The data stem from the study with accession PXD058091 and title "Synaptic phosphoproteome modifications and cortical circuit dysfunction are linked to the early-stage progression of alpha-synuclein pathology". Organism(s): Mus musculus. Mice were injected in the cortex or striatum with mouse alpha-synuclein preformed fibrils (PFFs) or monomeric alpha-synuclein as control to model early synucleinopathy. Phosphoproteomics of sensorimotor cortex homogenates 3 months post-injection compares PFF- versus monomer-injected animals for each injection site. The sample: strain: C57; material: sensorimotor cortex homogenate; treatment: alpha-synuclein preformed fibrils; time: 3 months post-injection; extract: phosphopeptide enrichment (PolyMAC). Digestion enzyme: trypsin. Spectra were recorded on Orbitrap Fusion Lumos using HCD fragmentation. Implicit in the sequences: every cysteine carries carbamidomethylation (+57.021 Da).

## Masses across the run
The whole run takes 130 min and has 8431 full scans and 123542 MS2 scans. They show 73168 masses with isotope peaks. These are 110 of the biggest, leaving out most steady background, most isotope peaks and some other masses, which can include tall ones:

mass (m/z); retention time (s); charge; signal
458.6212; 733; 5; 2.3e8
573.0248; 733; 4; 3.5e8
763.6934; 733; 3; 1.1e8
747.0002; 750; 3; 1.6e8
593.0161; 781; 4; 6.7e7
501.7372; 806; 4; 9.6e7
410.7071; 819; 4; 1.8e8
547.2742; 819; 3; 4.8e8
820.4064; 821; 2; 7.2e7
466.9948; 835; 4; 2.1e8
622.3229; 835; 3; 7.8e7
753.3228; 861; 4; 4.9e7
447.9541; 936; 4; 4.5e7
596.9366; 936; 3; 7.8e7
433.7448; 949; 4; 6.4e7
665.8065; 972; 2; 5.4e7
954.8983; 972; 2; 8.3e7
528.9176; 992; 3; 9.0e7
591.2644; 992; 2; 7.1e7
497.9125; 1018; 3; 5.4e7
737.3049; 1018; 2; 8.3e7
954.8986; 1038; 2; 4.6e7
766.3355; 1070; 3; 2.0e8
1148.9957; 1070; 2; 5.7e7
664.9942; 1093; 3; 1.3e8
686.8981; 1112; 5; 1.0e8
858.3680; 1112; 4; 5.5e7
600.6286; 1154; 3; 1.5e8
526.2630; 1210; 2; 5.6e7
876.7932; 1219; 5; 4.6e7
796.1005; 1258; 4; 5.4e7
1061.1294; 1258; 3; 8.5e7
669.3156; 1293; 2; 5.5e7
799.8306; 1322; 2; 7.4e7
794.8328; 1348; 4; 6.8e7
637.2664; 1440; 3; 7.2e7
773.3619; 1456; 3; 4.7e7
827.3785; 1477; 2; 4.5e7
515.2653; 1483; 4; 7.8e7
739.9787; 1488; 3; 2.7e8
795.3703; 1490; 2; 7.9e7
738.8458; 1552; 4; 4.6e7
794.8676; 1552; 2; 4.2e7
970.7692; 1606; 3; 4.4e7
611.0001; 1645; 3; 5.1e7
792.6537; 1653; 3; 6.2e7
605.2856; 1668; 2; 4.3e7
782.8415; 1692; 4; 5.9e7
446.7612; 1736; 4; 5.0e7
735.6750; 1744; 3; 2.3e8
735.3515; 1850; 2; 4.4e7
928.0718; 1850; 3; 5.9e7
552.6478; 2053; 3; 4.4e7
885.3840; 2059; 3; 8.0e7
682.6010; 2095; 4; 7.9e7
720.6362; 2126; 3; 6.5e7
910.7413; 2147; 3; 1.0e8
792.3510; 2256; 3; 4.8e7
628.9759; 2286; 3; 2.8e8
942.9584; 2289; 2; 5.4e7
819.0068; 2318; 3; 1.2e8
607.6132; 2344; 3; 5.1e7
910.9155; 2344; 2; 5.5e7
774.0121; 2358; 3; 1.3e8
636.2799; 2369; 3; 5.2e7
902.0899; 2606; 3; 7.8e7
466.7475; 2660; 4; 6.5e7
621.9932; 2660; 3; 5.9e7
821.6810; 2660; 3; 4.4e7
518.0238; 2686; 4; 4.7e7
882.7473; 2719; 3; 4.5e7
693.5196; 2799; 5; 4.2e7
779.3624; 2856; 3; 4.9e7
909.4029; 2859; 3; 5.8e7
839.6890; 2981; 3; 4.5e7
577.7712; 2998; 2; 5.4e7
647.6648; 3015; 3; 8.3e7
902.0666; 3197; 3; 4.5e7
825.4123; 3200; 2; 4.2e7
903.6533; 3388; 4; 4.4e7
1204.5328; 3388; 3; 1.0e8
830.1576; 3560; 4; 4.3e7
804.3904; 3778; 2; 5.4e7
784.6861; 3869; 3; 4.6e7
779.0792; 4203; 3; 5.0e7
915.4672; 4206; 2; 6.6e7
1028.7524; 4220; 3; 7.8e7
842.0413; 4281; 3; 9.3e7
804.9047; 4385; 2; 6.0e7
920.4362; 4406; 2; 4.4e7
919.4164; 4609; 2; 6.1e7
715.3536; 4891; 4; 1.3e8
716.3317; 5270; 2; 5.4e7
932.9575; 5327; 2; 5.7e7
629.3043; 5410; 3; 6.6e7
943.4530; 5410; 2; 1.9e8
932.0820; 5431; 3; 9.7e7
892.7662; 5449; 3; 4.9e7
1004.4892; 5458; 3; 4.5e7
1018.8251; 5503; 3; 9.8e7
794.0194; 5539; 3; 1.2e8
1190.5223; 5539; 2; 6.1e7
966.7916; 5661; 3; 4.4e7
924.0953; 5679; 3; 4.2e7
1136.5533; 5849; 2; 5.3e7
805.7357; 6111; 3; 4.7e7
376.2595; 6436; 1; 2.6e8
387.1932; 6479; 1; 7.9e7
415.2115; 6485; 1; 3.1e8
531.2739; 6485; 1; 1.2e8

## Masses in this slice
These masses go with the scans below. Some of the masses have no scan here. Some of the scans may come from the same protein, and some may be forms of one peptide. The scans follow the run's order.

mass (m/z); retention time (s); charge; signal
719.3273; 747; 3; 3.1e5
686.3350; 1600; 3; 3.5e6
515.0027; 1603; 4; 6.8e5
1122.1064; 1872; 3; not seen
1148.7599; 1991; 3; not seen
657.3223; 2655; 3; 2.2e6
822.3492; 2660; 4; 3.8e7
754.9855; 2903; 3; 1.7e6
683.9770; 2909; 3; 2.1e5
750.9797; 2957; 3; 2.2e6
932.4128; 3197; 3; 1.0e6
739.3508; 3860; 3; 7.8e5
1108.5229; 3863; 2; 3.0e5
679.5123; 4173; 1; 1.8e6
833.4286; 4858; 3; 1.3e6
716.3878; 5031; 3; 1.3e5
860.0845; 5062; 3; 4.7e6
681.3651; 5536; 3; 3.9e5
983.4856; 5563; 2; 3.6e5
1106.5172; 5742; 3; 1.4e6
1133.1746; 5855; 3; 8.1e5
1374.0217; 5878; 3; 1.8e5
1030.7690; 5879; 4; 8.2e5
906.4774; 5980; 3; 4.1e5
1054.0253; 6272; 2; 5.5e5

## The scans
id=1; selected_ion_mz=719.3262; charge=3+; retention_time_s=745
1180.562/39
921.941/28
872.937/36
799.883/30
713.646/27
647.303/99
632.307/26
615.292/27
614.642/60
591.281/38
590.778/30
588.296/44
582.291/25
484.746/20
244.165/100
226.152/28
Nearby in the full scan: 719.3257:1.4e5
Possible sequences:
* ESPPAGQKT(+79.97)PDSGHVSQEPK (0.85)
From: Rap1 GTPase-activating protein 1 (Rap1gap, A2ALS5)
Peak annotations: 244.165 y2, 484.746 y9^2+, 588.296 y5, 590.778 y11^2+, 591.281 y11^2+ isotope, 632.307 y12-98^2+, 647.303 y18^3+, 713.646 precursor-17^3+, 872.937 y17-98^2+, 921.941 y17^2+, 1180.562 y11

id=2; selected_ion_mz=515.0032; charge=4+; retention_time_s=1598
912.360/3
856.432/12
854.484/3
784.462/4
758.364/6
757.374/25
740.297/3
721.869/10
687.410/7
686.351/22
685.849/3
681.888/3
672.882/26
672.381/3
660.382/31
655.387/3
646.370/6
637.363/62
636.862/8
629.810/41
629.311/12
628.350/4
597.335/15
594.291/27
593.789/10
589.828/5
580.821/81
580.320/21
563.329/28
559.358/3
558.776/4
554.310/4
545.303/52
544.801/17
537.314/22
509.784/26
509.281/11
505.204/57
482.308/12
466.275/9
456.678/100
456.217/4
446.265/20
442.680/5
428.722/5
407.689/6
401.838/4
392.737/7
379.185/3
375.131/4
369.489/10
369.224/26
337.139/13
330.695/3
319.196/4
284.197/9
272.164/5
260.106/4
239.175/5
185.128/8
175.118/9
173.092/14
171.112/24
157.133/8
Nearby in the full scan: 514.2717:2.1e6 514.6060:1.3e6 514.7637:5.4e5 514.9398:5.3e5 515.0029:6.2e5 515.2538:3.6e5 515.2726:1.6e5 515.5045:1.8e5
Possible sequences:
* RRS(+79.97)PS(+79.97)PAPPPPPPPPPPR (0.99)
From: Serine/arginine repetitive matrix protein 1 (Srrm1, Q52KI8)
Peak annotations: 175.118 y1, 330.695 y6^2+, 337.139 b8^3+, 369.224 y3, 369.489 b9^3+, 401.838 b10^3+, 407.689 b7-98^2+, 456.217 b8-98^2+, 456.678 b7^2+, 466.275 y4, 505.204 b8^2+, 563.329 y5, 660.382 y6, 854.484 y8

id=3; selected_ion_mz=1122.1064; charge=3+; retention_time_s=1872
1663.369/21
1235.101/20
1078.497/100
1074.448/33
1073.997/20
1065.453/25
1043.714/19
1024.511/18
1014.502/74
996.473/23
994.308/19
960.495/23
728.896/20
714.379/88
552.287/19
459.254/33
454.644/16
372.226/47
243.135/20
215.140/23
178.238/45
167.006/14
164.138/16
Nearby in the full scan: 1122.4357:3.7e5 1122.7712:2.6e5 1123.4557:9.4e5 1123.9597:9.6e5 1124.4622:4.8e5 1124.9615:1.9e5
Possible sequences:
* ELVGDTGSQEGDNEQPSGS(+79.97)ET(+79.97)EEDPSASPQK (0.10)
* ELVGDTGSQEGDNEQPS(+79.97)GSET(+79.97)EEDPSASPQK (0.10)
* ELVGDTGS(+79.97)QEGDNEQPSGSET(+79.97)EEDPSASPQK (0.10)
* ELVGDTGSQEGDNEQPS(+79.97)GS(+79.97)ETEEDPSASPQK (0.05)
The site of the modification is ambiguous.
From: Small integral membrane protein 13 (Smim13, E9Q942), if the peptide is right
Peak annotations under the best match: 215.140 a2, 243.135 b2, 372.226 y3, 459.254 y4, 714.379 y7

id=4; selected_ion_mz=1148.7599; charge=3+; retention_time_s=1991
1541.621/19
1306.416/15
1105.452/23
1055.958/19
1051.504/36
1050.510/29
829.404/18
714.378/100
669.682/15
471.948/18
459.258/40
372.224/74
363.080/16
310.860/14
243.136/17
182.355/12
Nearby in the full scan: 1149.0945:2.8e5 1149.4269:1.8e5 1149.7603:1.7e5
Possible sequences:
* ELVGDTGS(+79.97)QEGDNEQPSGS(+79.97)ET(+79.97)EEDPSASPQK (0.10)
* ELVGDTGSQEGDNEQPS(+79.97)GS(+79.97)ET(+79.97)EEDPSASPQK (0.10)
* ELVGDTGS(+79.97)QEGDNEQPS(+79.97)GSET(+79.97)EEDPSASPQK (0.05)
* ELVGDT(+79.97)GSQEGDNEQPSGS(+79.97)ET(+79.97)EEDPSASPQK (0.05)
The site of the modification is ambiguous.
From: Small integral membrane protein 13 (Smim13, E9Q942), if the peptide is right
Peak annotations under the best match: 243.136 b2, 372.224 y3, 459.258 y4, 714.378 y7, 829.404 y8, 1541.621 b15-98

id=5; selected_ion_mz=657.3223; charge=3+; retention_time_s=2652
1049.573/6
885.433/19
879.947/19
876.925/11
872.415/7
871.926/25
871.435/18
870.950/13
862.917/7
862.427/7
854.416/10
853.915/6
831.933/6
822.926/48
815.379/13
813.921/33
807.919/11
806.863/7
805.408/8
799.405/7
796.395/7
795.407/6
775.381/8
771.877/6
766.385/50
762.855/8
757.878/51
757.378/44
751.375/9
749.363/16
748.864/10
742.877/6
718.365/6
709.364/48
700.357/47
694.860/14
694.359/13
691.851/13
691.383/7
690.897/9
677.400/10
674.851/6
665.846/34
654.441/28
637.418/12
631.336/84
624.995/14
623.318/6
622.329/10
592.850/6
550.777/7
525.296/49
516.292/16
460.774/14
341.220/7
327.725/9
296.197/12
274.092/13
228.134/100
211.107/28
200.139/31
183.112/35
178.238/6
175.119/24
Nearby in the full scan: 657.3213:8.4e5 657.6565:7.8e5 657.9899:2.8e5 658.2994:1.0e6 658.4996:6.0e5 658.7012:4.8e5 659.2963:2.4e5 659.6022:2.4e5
Possible sequences:
* LNINSS(+79.97)PDEHEPLLRR (0.90)
* LNINS(+79.97)SPDEHEPLLRR (0.10)
The site of the modification is ambiguous.
From: Bone morphogenetic protein receptor type-2 (Bmpr2, O35607)
Peak annotations under the best match: 175.119 y1, 200.139 a2, 211.107 b2-17, 228.134 b2, 327.725 y5^2+, 341.220 b3, 460.774 y7^2+, 516.292 y8-18^2+, 525.296 y8^2+, 622.329 y10-18^2+, 631.336 y10^2+, 637.418 y5-17, 654.441 y5, 665.846 y11-98^2+, 709.364 y12-98^2+, 766.385 y13-98^2+, 806.863 y13-17^2+, 815.379 y13^2+, 822.926 y14-98^2+, 862.917 y14-18^2+, 879.947 y15-98^2+

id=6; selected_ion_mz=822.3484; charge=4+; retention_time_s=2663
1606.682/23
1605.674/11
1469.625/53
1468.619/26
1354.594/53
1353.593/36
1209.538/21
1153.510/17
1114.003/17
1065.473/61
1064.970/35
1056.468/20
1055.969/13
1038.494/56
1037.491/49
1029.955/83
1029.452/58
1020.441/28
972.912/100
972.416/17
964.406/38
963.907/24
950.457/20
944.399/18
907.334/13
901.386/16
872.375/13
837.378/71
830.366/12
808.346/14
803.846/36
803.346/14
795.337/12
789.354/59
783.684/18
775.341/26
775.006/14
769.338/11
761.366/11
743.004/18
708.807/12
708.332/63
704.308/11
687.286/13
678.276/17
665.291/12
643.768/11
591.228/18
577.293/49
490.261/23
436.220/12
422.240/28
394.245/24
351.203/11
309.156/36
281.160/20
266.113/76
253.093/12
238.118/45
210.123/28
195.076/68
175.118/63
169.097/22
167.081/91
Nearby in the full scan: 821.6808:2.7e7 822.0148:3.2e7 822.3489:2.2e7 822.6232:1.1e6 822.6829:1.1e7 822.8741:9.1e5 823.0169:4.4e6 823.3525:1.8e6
Possible sequences: no confident match

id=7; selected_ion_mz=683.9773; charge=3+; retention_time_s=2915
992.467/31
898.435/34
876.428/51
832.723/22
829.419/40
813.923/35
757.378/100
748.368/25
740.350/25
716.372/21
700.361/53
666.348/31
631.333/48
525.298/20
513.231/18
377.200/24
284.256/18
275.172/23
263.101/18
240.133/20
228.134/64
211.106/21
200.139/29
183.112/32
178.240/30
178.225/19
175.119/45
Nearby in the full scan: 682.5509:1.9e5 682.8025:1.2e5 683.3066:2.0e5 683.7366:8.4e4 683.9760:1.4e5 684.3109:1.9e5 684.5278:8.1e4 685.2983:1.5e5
Compared with scan 5, this peptide measures about 79.96 Da heavier. Shared peaks include scan 5's b2, y1, y8^2+ and y10^2+.
Possible sequences:
* LNINS(+79.97)S(+79.97)PDEHEPLLRR (0.90)
From: Bone morphogenetic protein receptor type-2 (Bmpr2, O35607)
Peak annotations: 175.119 y1, 200.139 a2, 211.106 b2-17, 228.134 b2, 525.298 y8^2+, 631.333 y10^2+

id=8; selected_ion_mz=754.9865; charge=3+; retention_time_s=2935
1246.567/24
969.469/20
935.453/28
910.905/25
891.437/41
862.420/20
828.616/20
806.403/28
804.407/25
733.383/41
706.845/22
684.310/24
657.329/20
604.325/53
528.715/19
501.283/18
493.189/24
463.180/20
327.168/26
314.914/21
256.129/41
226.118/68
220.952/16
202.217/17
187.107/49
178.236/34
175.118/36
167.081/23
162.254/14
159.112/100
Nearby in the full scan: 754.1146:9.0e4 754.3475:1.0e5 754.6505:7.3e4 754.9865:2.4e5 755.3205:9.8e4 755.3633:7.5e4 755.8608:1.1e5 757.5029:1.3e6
Possible sequences:
* SVSAPQIS(+79.97)S(+79.97)PEESAEGADTIK (0.45)
* SVS(+79.97)APQISS(+79.97)PEESAEGADTIK (0.30)
* SVS(+79.97)APQIS(+79.97)SPEESAEGADTIK (0.05)
The site of the modification is ambiguous.
From: Protein FAM135B (Fam135b, Q9DAI6)
Peak annotations under the best match: 159.112 a2, 187.107 b2, 226.118 int PQ, 256.129 b3-18, 327.168 b4-18, 604.325 y6, 804.407 y8, 891.437 y9, 910.905 y17-98^2+, 1246.567 y12

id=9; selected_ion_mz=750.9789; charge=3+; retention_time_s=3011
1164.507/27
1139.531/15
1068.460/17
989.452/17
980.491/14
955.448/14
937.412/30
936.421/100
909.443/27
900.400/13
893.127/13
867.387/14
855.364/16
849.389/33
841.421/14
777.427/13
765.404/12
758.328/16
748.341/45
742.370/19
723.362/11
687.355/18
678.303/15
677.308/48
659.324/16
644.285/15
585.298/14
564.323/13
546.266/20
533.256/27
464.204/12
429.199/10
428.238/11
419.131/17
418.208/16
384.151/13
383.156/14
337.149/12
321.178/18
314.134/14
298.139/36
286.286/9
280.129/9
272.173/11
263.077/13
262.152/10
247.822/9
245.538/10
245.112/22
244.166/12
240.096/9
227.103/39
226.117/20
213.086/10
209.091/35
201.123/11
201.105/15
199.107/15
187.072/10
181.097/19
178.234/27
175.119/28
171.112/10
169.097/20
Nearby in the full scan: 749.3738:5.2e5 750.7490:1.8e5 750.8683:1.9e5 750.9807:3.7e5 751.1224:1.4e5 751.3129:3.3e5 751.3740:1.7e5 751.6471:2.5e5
Possible sequences:
* NKSVS(+79.97)PT(+79.97)VNPMSTAMQNER (0.45)
* NKS(+79.97)VS(+79.97)PTVNPMSTAMQNER (0.35)
* NKS(+79.97)VSPT(+79.97)VNPMSTAMQNER (0.10)
The site of the modification is ambiguous.
From: Bone morphogenetic protein receptor type-2 (Bmpr2, O35607)
Peak annotations under the best match: 175.119 y1, 226.117 b2-17, 418.208 y3, 546.266 y4, 677.308 y5, 748.341 y6, 849.389 y7, 936.421 y8, 989.452 b9-98, 1164.507 y10

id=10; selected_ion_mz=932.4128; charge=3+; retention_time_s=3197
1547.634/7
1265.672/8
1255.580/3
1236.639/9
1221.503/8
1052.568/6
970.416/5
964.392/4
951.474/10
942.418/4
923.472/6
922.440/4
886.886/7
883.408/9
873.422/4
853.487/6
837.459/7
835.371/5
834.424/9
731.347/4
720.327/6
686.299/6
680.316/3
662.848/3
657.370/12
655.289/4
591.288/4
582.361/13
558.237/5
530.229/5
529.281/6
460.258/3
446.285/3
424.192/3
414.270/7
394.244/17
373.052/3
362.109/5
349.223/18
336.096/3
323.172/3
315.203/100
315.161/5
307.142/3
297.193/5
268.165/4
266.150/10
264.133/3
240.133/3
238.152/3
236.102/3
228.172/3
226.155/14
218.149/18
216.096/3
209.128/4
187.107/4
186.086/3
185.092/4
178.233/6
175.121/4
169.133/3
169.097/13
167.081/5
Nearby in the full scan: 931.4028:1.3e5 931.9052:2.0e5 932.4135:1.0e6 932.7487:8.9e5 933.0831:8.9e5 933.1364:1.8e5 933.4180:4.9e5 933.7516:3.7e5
Possible sequences:
* KPPAPPS(+79.97)PVQSQS(+79.97)PSTNWS(+79.97)PAVPAK (0.75)
* KPPAPPS(+79.97)PVQS(+79.97)QSPSTNWS(+79.97)PAVPAK (0.10)
The site of the modification is ambiguous.
From: Serine/arginine repetitive matrix protein 1 (Srrm1, Q52KI8)
Peak annotations under the best match: 167.081 int PS-18, 169.097 int PA, 185.092 int PS, 209.128 b2-17, 216.096 int QS, 218.149 y2, 226.155 b2, 266.150 int PPA, 268.165 int PAV, 297.193 y3-18, 315.203 y3, 336.096 int S(+79.97)PA, 362.109 int PPS(+79.97), 394.244 b4, 414.270 y4, 460.258 int PPAPP, 582.361 y6, 657.370 b7-98, 731.347 y7-18, 835.371 b8-17, 837.459 y8-98, 853.487 b9-98, 923.472 a9, 951.474 b9, 1236.639 y12-98

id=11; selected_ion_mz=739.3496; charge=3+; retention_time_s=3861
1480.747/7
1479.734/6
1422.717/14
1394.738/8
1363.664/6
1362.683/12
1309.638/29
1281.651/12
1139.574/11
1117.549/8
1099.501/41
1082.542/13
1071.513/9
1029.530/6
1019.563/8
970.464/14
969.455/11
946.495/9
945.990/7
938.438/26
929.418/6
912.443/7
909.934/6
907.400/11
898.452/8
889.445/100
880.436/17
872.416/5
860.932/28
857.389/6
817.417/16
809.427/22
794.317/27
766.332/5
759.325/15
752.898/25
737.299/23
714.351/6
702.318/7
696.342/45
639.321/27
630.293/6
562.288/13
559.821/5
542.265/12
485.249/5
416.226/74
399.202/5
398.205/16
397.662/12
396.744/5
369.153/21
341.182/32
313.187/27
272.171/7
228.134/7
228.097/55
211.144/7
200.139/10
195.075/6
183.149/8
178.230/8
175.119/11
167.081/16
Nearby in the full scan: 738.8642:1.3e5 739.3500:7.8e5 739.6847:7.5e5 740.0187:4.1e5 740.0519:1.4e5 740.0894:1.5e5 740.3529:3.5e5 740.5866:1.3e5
Possible sequences:
* (+42.01)-ANLGSEAEREPLLGPGS(+79.97)PGSR (0.99)
From: Major facilitator superfamily domain-containing protein 8 (Mfsd8, Q8BH31)
Peak annotations: 175.119 y1, 183.149 int PL-28, 200.139 int NL-28, 211.144 int PL, 228.097 b2, 228.134 int NL, 313.187 a3, 341.182 b3, 369.153 y7^2+, 397.662 y8^2+, 398.205 b4, 399.202 y4-17, 416.226 y4, 485.249 y5-98, 542.265 y6-98, 639.321 y7-98, 696.342 y8-98, 737.299 y7, 752.898 y15-98^2+, 794.317 y8, 809.427 y9-98, 817.417 b16^2+, 857.389 y16-18^2+, 860.932 y17-98^2+, 889.445 y18-98^2+, 907.400 y9, 909.934 y17^2+, 929.418 y18-18^2+, 938.438 y18^2+, 945.990 y19-98^2+, 946.495 y19-98^2+ isotope, 969.455 b19-17^2+, 970.464 b9, 1019.563 y11-98, 1071.513 a10, 1099.501 b10, 1117.549 y11, 1281.651 a12, 1309.638 b12, 1422.717 b13, 1479.734 b14, 1480.747 b14 isotope

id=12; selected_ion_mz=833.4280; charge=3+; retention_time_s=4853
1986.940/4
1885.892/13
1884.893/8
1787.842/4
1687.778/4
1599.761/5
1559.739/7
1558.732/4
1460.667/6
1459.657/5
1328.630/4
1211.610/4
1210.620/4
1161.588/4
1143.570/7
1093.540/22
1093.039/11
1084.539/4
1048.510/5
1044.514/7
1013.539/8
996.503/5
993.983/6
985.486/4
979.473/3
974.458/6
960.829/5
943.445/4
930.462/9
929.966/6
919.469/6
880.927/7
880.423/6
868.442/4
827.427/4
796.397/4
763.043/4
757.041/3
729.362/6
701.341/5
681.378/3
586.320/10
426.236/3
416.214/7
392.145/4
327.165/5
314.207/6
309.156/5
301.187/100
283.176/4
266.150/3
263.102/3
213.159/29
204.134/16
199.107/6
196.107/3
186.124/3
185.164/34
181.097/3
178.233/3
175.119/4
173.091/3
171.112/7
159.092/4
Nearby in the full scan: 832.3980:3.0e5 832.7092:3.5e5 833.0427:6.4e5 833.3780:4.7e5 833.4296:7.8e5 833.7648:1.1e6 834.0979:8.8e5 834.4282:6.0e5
Possible sequences:
* VLTPTQVMNRPSSISWDGLDPGK (0.99)
From: Phosphatidylethanolamine-binding protein 1 (Pebp1, P70296)
Peak annotations: 159.092 imm W, 171.112 int GL, 181.097 int TP-18, 185.164 a2, 186.124 y2-18, 199.107 int TP, 204.134 y2, 213.159 b2, 283.176 y3-18, 301.187 y3, 309.156 int PTQ-18, 314.207 b3, 327.165 int PTQ, 416.214 y4, 426.236 int PTQV, 586.320 y6, 701.341 y7, 827.427 precursor-18^3+, 880.423 y16^2+, 880.927 y16^2+ isotope, 929.966 y17^2+, 930.462 y17^2+ isotope, 974.458 y9, 985.486 b18^2+, 993.983 y18^2+, 1044.514 y19^2+, 1084.539 y20-17^2+, 1093.039 y20^2+, 1093.540 y20^2+ isotope, 1143.570 y21^2+

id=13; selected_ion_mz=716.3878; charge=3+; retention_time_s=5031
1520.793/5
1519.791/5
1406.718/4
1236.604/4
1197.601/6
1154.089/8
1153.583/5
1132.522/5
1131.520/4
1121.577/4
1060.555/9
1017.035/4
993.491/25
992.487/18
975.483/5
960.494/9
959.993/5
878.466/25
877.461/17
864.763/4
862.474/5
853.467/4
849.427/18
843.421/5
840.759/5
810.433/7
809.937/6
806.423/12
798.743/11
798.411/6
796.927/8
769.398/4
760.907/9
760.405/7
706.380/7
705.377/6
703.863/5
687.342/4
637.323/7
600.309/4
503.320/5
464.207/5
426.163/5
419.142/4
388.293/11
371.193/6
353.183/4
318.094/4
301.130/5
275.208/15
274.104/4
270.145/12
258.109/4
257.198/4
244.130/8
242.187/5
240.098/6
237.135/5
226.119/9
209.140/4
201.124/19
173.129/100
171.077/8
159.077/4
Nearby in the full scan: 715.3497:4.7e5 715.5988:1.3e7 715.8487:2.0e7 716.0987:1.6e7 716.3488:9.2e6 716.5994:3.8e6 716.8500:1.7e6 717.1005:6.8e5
Possible sequences:
* LAEQIATLCATLKEYPAVR (0.60)
From: Syntaxin-binding protein 1 (Stxbp1, O08599), if the peptide is right
Peak annotations: 796.927 y14^2+, 853.467 y15^2+, 862.474 y7

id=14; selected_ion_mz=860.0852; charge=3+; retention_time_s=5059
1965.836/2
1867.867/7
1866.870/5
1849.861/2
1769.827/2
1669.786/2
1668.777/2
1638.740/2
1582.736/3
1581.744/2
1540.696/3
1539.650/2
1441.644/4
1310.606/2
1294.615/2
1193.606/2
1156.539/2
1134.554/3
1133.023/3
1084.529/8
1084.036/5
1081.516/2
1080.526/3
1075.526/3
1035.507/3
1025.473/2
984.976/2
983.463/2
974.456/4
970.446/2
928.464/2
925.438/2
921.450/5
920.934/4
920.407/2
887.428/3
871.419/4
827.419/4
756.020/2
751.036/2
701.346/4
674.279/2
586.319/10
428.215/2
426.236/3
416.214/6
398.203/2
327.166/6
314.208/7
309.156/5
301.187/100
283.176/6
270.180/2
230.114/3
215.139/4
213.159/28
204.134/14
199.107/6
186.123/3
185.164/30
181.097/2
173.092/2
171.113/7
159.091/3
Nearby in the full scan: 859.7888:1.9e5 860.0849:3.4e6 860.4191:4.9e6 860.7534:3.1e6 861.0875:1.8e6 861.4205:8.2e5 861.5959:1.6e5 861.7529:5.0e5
Against scan 12, this peptide measures about 79.97 Da heavier. Recurring here: scan 12's b2, b3, y2, y3, y4, y6, y7 and y9. Moved by the same mass, divided by the ion's charge: that scan's b18^2+ to 1025.473, y16^2+ to 920.407, y20^2+ to 1133.023.
Possible sequences:
* VLTPTQVMNRPSS(+79.97)ISWDGLDPGK (0.50)
* VLTPTQVMNRPS(+79.97)SISWDGLDPGK (0.45)
The site of the modification is ambiguous.
From: Phosphatidylethanolamine-binding protein 1 (Pebp1, P70296)
Peak annotations under the best match: 159.091 imm W, 171.113 int GL, 181.097 int TP-18, 185.164 a2, 186.123 y2-18, 199.107 int TP, 204.134 y2, 213.159 b2, 215.139 int LT, 230.114 int TQ, 283.176 y3-18, 301.187 y3, 309.156 int PTQ-18, 314.208 b3, 327.166 int PTQ, 398.203 y4-18, 416.214 y4, 426.236 int PTQV, 428.215 int TPTQ, 586.319 y6, 701.346 y7, 827.419 precursor-98^3+, 871.419 y16-98^2+, 887.428 y8, 920.407 y16^2+, 974.456 y9, 984.976 y18-98^2+, 1025.473 b18^2+, 1035.507 y19-98^2+, 1084.036 y20-98^2+, 1084.529 y20-98^2+ isotope, 1133.023 y20^2+, 1134.554 y21-98^2+

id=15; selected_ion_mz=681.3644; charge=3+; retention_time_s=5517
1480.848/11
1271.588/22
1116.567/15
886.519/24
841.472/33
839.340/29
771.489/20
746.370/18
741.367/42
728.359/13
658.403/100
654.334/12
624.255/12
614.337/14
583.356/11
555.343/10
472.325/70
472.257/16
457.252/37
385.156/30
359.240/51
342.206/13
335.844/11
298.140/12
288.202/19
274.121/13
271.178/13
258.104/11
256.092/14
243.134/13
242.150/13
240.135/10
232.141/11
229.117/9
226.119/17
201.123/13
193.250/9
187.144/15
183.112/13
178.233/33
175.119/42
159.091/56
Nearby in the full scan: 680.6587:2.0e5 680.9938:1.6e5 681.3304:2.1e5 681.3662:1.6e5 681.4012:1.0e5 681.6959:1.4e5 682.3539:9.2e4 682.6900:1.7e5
Possible sequences:
* VKEVLLDEDDDLWIALR (0.99)
From: Syntaxin-binding protein 1 (Stxbp1, O08599)
Peak annotations: 159.091 imm W, 175.119 y1, 201.123 int EV-28, 229.117 int EV, 271.178 y2-17, 288.202 y2, 359.240 y3, 472.325 y4, 658.403 y5, 728.359 y12-18^2+, 771.489 y6, 886.519 y7, 1116.567 y9, 1271.588 b11

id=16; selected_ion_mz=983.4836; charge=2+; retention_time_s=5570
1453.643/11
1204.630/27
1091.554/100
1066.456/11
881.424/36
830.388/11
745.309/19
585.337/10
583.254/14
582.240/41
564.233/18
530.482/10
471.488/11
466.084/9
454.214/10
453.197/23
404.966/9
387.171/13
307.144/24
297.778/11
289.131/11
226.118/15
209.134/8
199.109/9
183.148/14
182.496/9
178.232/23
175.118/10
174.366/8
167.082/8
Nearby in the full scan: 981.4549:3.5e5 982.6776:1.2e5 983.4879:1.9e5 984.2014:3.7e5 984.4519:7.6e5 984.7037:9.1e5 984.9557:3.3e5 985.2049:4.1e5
Possible sequences: not identified

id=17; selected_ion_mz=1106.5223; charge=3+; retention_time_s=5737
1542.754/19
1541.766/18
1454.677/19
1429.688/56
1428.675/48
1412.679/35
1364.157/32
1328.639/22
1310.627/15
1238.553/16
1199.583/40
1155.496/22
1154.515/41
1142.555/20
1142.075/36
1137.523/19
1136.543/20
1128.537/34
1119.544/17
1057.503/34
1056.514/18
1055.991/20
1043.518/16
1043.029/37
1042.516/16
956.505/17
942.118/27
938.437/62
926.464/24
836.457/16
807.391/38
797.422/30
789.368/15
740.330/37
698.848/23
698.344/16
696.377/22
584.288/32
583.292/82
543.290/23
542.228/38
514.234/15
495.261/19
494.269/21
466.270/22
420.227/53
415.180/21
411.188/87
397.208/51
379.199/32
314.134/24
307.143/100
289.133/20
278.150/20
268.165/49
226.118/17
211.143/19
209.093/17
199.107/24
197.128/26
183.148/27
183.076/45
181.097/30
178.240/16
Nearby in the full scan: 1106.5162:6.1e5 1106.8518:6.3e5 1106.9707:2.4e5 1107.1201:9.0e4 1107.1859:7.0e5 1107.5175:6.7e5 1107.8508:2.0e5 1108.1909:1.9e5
Possible sequences:
* (+42.01)-SALT(+79.97)PPTDMPTPTTDKITQAAMETIYLCK (0.85)
* (+42.01)-S(+79.97)ALTPPTDMPTPTTDKITQAAMETIYLCK (0.10)
The site of the modification is ambiguous.
From: Protein RUFY3 (Rufy3, Q9D394)
Peak annotations under the best match: 183.076 b2-18, 289.133 y2-18, 307.143 y2, 314.134 int PTD, 397.208 b4-98, 411.188 int PPTD, 415.180 int PTTD, 420.227 y3, 542.228 int PPTDM, 583.292 y4, 696.377 y5, 797.422 y6, 807.391 b8-98, 926.464 y7, 938.437 b9-98, 1042.516 y18^2+, 1057.503 y8, 1128.537 y9, 1199.583 y10, 1310.627 y11-17, 1428.675 y12, 1429.688 y12 isotope, 1541.766 y13

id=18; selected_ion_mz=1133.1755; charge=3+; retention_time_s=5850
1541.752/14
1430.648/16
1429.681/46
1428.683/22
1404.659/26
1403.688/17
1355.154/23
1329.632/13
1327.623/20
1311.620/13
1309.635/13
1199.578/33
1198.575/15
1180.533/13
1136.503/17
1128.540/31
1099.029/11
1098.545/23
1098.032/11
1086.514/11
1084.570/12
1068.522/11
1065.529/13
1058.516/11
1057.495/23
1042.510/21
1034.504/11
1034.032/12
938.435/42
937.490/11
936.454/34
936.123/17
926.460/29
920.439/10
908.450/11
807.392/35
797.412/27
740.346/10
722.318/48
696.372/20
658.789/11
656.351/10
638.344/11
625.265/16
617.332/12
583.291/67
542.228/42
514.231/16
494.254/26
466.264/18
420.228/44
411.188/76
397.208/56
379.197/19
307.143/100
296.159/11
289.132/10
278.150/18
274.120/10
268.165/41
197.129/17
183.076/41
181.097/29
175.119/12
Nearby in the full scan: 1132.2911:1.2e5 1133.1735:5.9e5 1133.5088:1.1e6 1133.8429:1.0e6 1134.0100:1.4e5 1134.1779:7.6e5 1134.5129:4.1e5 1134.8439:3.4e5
Compared with scan 17, this peptide measures about 79.96 Da heavier. Recurring here: that scan's y6, y7, y8, y9, y10, y12, y13 and y18^2+.
Possible sequences:
* (+42.01)-S(+79.97)ALTPPTDMPT(+79.97)PTTDKITQAAMETIYLCK (0.55)
* (+42.01)-SALT(+79.97)PPTDMPT(+79.97)PTTDKITQAAMETIYLCK (0.35)
The site of the modification is ambiguous.
From: Protein RUFY3 (Rufy3, Q9D394)
Peak annotations under the best match: 183.076 b2-98, 274.120 int LC, 289.132 y2-18, 296.159 b3-98, 307.143 y2, 397.208 b4-98, 411.188 int PPTD, 420.228 y3, 494.254 b5-98, 542.228 int PPTDM, 583.291 y4, 696.372 y5, 797.412 y6, 807.392 b8-98, 908.450 y7-18, 926.460 y7, 938.435 b9-98, 1042.510 y18^2+, 1057.495 y8, 1086.514 b20-98^2+, 1128.540 y9, 1199.578 y10, 1309.635 y11-18, 1327.623 y11, 1428.683 y12, 1541.752 y13

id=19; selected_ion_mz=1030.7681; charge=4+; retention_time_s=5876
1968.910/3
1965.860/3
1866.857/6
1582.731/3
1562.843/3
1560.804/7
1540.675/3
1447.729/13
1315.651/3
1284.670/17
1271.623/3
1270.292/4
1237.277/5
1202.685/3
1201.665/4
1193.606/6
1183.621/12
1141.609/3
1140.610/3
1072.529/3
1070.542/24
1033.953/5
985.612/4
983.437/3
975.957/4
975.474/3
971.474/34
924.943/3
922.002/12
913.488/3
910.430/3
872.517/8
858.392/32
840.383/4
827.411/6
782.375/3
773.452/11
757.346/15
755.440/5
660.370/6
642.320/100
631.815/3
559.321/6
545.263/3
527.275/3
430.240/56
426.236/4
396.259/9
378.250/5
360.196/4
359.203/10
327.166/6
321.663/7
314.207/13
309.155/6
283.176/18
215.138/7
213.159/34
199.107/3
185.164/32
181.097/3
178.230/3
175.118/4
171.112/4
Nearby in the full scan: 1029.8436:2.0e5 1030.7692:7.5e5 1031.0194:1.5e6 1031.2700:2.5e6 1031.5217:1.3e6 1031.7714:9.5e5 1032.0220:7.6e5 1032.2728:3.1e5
Possible sequences:
* VLTPTQVMNRPSSIS(+79.97)WDGLDPGKLYTLVLTDPDAPSR (0.35)
* VLTPTQVMNRPSS(+79.97)ISWDGLDPGKLYTLVLTDPDAPSR (0.30)
* VLTPTQVMNRPS(+79.97)SISWDGLDPGKLYTLVLTDPDAPSR (0.30)
The site of the modification is ambiguous.
From: Phosphatidylethanolamine-binding protein 1 (Pebp1, P70296)
Peak annotations under the best match: 171.112 int GL, 175.118 y1, 181.097 int TP-18, 185.164 a2, 199.107 int TP, 213.159 b2, 215.138 int LT, 283.176 int PGK, 309.155 int PTQ-18, 314.207 b3, 321.663 y6^2+, 327.166 int PTQ, 359.203 y3, 396.259 int PGKL, 426.236 int PTQV, 430.240 y4, 545.263 y5, 559.321 int PGKLY, 642.320 y6, 660.370 int PGKLYT, 757.346 y7, 840.383 y8-18, 858.392 y8, 913.488 y17-17^2+, 922.002 y17^2+, 971.474 y9, 1070.542 y10, 1140.610 b10, 1141.609 b10 isotope, 1183.621 y11, 1237.277 y33^3+, 1271.623 b23-18^2+, 1284.670 y12, 1447.729 y13, 1560.804 y14

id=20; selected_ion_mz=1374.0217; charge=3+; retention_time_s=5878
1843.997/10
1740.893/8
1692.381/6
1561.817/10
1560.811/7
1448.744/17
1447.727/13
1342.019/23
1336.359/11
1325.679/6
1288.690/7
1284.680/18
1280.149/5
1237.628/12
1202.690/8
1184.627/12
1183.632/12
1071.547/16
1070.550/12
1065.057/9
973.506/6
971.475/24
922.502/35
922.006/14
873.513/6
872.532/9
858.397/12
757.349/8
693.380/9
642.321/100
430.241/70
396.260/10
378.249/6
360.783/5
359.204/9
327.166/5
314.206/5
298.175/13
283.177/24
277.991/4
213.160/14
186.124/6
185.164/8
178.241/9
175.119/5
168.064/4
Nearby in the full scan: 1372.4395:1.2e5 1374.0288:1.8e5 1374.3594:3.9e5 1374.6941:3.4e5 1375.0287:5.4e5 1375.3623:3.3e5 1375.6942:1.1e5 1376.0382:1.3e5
Possible sequences:
* VLTPT(+79.97)QVMNRPSSISWDGLDPGKLYTLVLTDPDAPSR (0.20)
* VLTPTQVMNRPS(+79.97)SISWDGLDPGKLYTLVLTDPDAPSR (0.20)
* VLTPTQVMNRPSSIS(+79.97)WDGLDPGKLYTLVLTDPDAPSR (0.20)
* VLTPTQVMNRPSS(+79.97)ISWDGLDPGKLYTLVLTDPDAPSR (0.20)
The site of the modification is ambiguous.
From: Phosphatidylethanolamine-binding protein 1 (Pebp1, P70296)
Peak annotations under the best match: 175.119 y1, 185.164 a2, 186.124 int GK, 213.160 b2, 283.177 int PGK, 314.206 b3, 359.204 y3, 396.260 int PGKL, 430.241 y4, 642.321 y6, 757.349 y7, 858.397 y8, 922.006 y17^2+, 971.475 y9, 1070.550 y10, 1183.632 y11, 1184.627 y11 isotope, 1284.680 y12, 1447.727 y13, 1560.811 y14, 1561.817 y14 isotope

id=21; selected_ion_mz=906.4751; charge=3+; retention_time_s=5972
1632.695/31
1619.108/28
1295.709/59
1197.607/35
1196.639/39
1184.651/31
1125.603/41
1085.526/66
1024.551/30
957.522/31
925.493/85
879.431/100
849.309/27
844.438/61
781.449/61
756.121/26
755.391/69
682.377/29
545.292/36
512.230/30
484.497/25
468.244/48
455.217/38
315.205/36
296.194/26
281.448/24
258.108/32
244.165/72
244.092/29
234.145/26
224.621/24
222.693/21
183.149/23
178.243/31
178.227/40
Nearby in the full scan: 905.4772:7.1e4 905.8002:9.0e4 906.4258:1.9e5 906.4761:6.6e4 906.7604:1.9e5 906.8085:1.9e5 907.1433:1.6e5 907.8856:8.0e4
Possible sequences:
* KLSNGS(+79.97)IVPLEDSLNLIEVATEAPK (0.60)
* KLS(+79.97)NGSIVPLEDSLNLIEVATEAPK (0.30)
The site of the modification is ambiguous.
From: PH domain leucine-rich repeat-containing protein phosphatase 2 (Phlpp2, Q8BXA7)
Peak annotations under the best match: 244.165 y2, 315.205 y3, 545.292 y5, 781.449 b8-98, 844.438 y8, 879.431 b8, 957.522 y9, 1184.651 y11

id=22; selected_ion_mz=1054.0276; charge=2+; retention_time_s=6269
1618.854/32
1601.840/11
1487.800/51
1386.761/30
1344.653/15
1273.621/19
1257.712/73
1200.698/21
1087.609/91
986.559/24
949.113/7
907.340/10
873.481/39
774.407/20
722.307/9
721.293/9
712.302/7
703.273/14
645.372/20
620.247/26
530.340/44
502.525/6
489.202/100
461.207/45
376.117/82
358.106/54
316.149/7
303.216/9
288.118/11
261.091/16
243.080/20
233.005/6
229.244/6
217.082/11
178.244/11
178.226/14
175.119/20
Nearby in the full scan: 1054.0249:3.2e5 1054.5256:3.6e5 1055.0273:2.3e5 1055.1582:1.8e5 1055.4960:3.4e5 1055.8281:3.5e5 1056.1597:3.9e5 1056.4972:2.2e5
Possible sequences:
* (+27.99)-MTDIMTEGITIVEDINKR (0.90)
From: Syntaxin-binding protein 1 (Stxbp1, O08599)
Peak annotations: 175.119 y1, 217.082 int TD, 243.080 b2-18, 261.091 b2, 288.118 int TEG, 303.216 y2, 358.106 b3-18, 376.117 b3, 461.207 a4, 489.202 b4, 530.340 y4, 620.247 b5, 645.372 y5, 703.273 b6-18, 721.293 b6, 774.407 y6, 873.481 y7, 907.340 b8, 986.559 y8, 1087.609 y9, 1200.698 y10, 1257.712 y11, 1386.761 y12, 1487.800 y13, 1601.840 y14-17, 1618.854 y14

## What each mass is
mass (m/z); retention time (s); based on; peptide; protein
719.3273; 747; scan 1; ESPPAGQKT(+79.97)PDSGHVSQEPK; Rap1gap
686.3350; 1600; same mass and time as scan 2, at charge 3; RRS(+79.97)PS(+79.97)PAPPPPPPPPPPR; Srrm1
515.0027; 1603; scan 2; RRS(+79.97)PS(+79.97)PAPPPPPPPPPPR; Srrm1
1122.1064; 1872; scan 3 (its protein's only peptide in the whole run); ELVGDTGSQEGDNEQPSGS(+79.97)ET(+79.97)EEDPSASPQK (only a guess); Smim13, if the peptide is right (rests on one peptide)
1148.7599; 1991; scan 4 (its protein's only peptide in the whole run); ELVGDTGS(+79.97)QEGDNEQPSGS(+79.97)ET(+79.97)EEDPSASPQK (only a guess); Smim13, if the peptide is right (rests on one peptide)
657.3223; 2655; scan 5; LNINSS(+79.97)PDEHEPLLRR (site uncertain); Bmpr2
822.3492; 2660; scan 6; unknown; -
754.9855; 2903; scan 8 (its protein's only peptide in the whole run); SVSAPQIS(+79.97)S(+79.97)PEESAEGADTIK (site uncertain); Fam135b (rests on one peptide)
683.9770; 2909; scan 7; LNINS(+79.97)S(+79.97)PDEHEPLLRR; Bmpr2
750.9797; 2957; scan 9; NKSVS(+79.97)PT(+79.97)VNPMSTAMQNER (site uncertain); Bmpr2
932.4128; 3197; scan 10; KPPAPPS(+79.97)PVQSQS(+79.97)PSTNWS(+79.97)PAVPAK (site uncertain); Srrm1
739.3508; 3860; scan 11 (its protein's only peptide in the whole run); (+42.01)-ANLGSEAEREPLLGPGS(+79.97)PGSR; Mfsd8 (rests on one peptide)
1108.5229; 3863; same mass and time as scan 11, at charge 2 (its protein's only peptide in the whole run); (+42.01)-ANLGSEAEREPLLGPGS(+79.97)PGSR; Mfsd8 (rests on one peptide)
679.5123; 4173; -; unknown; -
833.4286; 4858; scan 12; VLTPTQVMNRPSSISWDGLDPGK; Pebp1
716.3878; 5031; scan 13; LAEQIATLCATLKEYPAVR (uncertain); Stxbp1, if the peptide is right
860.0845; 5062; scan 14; VLTPTQVMNRPSS(+79.97)ISWDGLDPGK (site uncertain); Pebp1
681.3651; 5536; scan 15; VKEVLLDEDDDLWIALR; Stxbp1
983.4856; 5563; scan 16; unknown; -
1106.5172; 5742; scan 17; (+42.01)-SALT(+79.97)PPTDMPTPTTDKITQAAMETIYLCK (site uncertain); Rufy3
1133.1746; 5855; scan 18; (+42.01)-S(+79.97)ALTPPTDMPT(+79.97)PTTDKITQAAMETIYLCK (site uncertain); Rufy3
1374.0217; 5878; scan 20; VLTPT(+79.97)QVMNRPSSISWDGLDPGKLYTLVLTDPDAPSR (site uncertain); Pebp1
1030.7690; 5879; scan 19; VLTPTQVMNRPSSIS(+79.97)WDGLDPGKLYTLVLTDPDAPSR (site uncertain); Pebp1
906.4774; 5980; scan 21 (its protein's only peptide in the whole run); KLSNGS(+79.97)IVPLEDSLNLIEVATEAPK (site uncertain); Phlpp2 (rests on one peptide)
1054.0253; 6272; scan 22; (+27.99)-MTDIMTEGITIVEDINKR; Stxbp1

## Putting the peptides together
- Scans 2 and 10: 2 peptides of Serine/arginine repetitive matrix protein 1 (Srrm1, Q52KI8). These scans cover residues 570-587 and 804-828 of its 946 residues.
- Scans 5, 7 and 9: 2 peptides of Bone morphogenetic protein receptor type-2 (Bmpr2, O35607). These scans cover residues 511-529 and 858-873 of its 1038 residues.
- Scans 12, 14, 19 and 20: 2 peptides of Phosphatidylethanolamine-binding protein 1 (Pebp1, P70296). These scans cover residues 40-76 of its 187 residues.
- Scans 15 and 22: 2 peptides of Syntaxin-binding protein 1 (Stxbp1, O08599). These scans cover residues 47-64 and 276-292 of its 594 residues. Scan 13 may belong here too.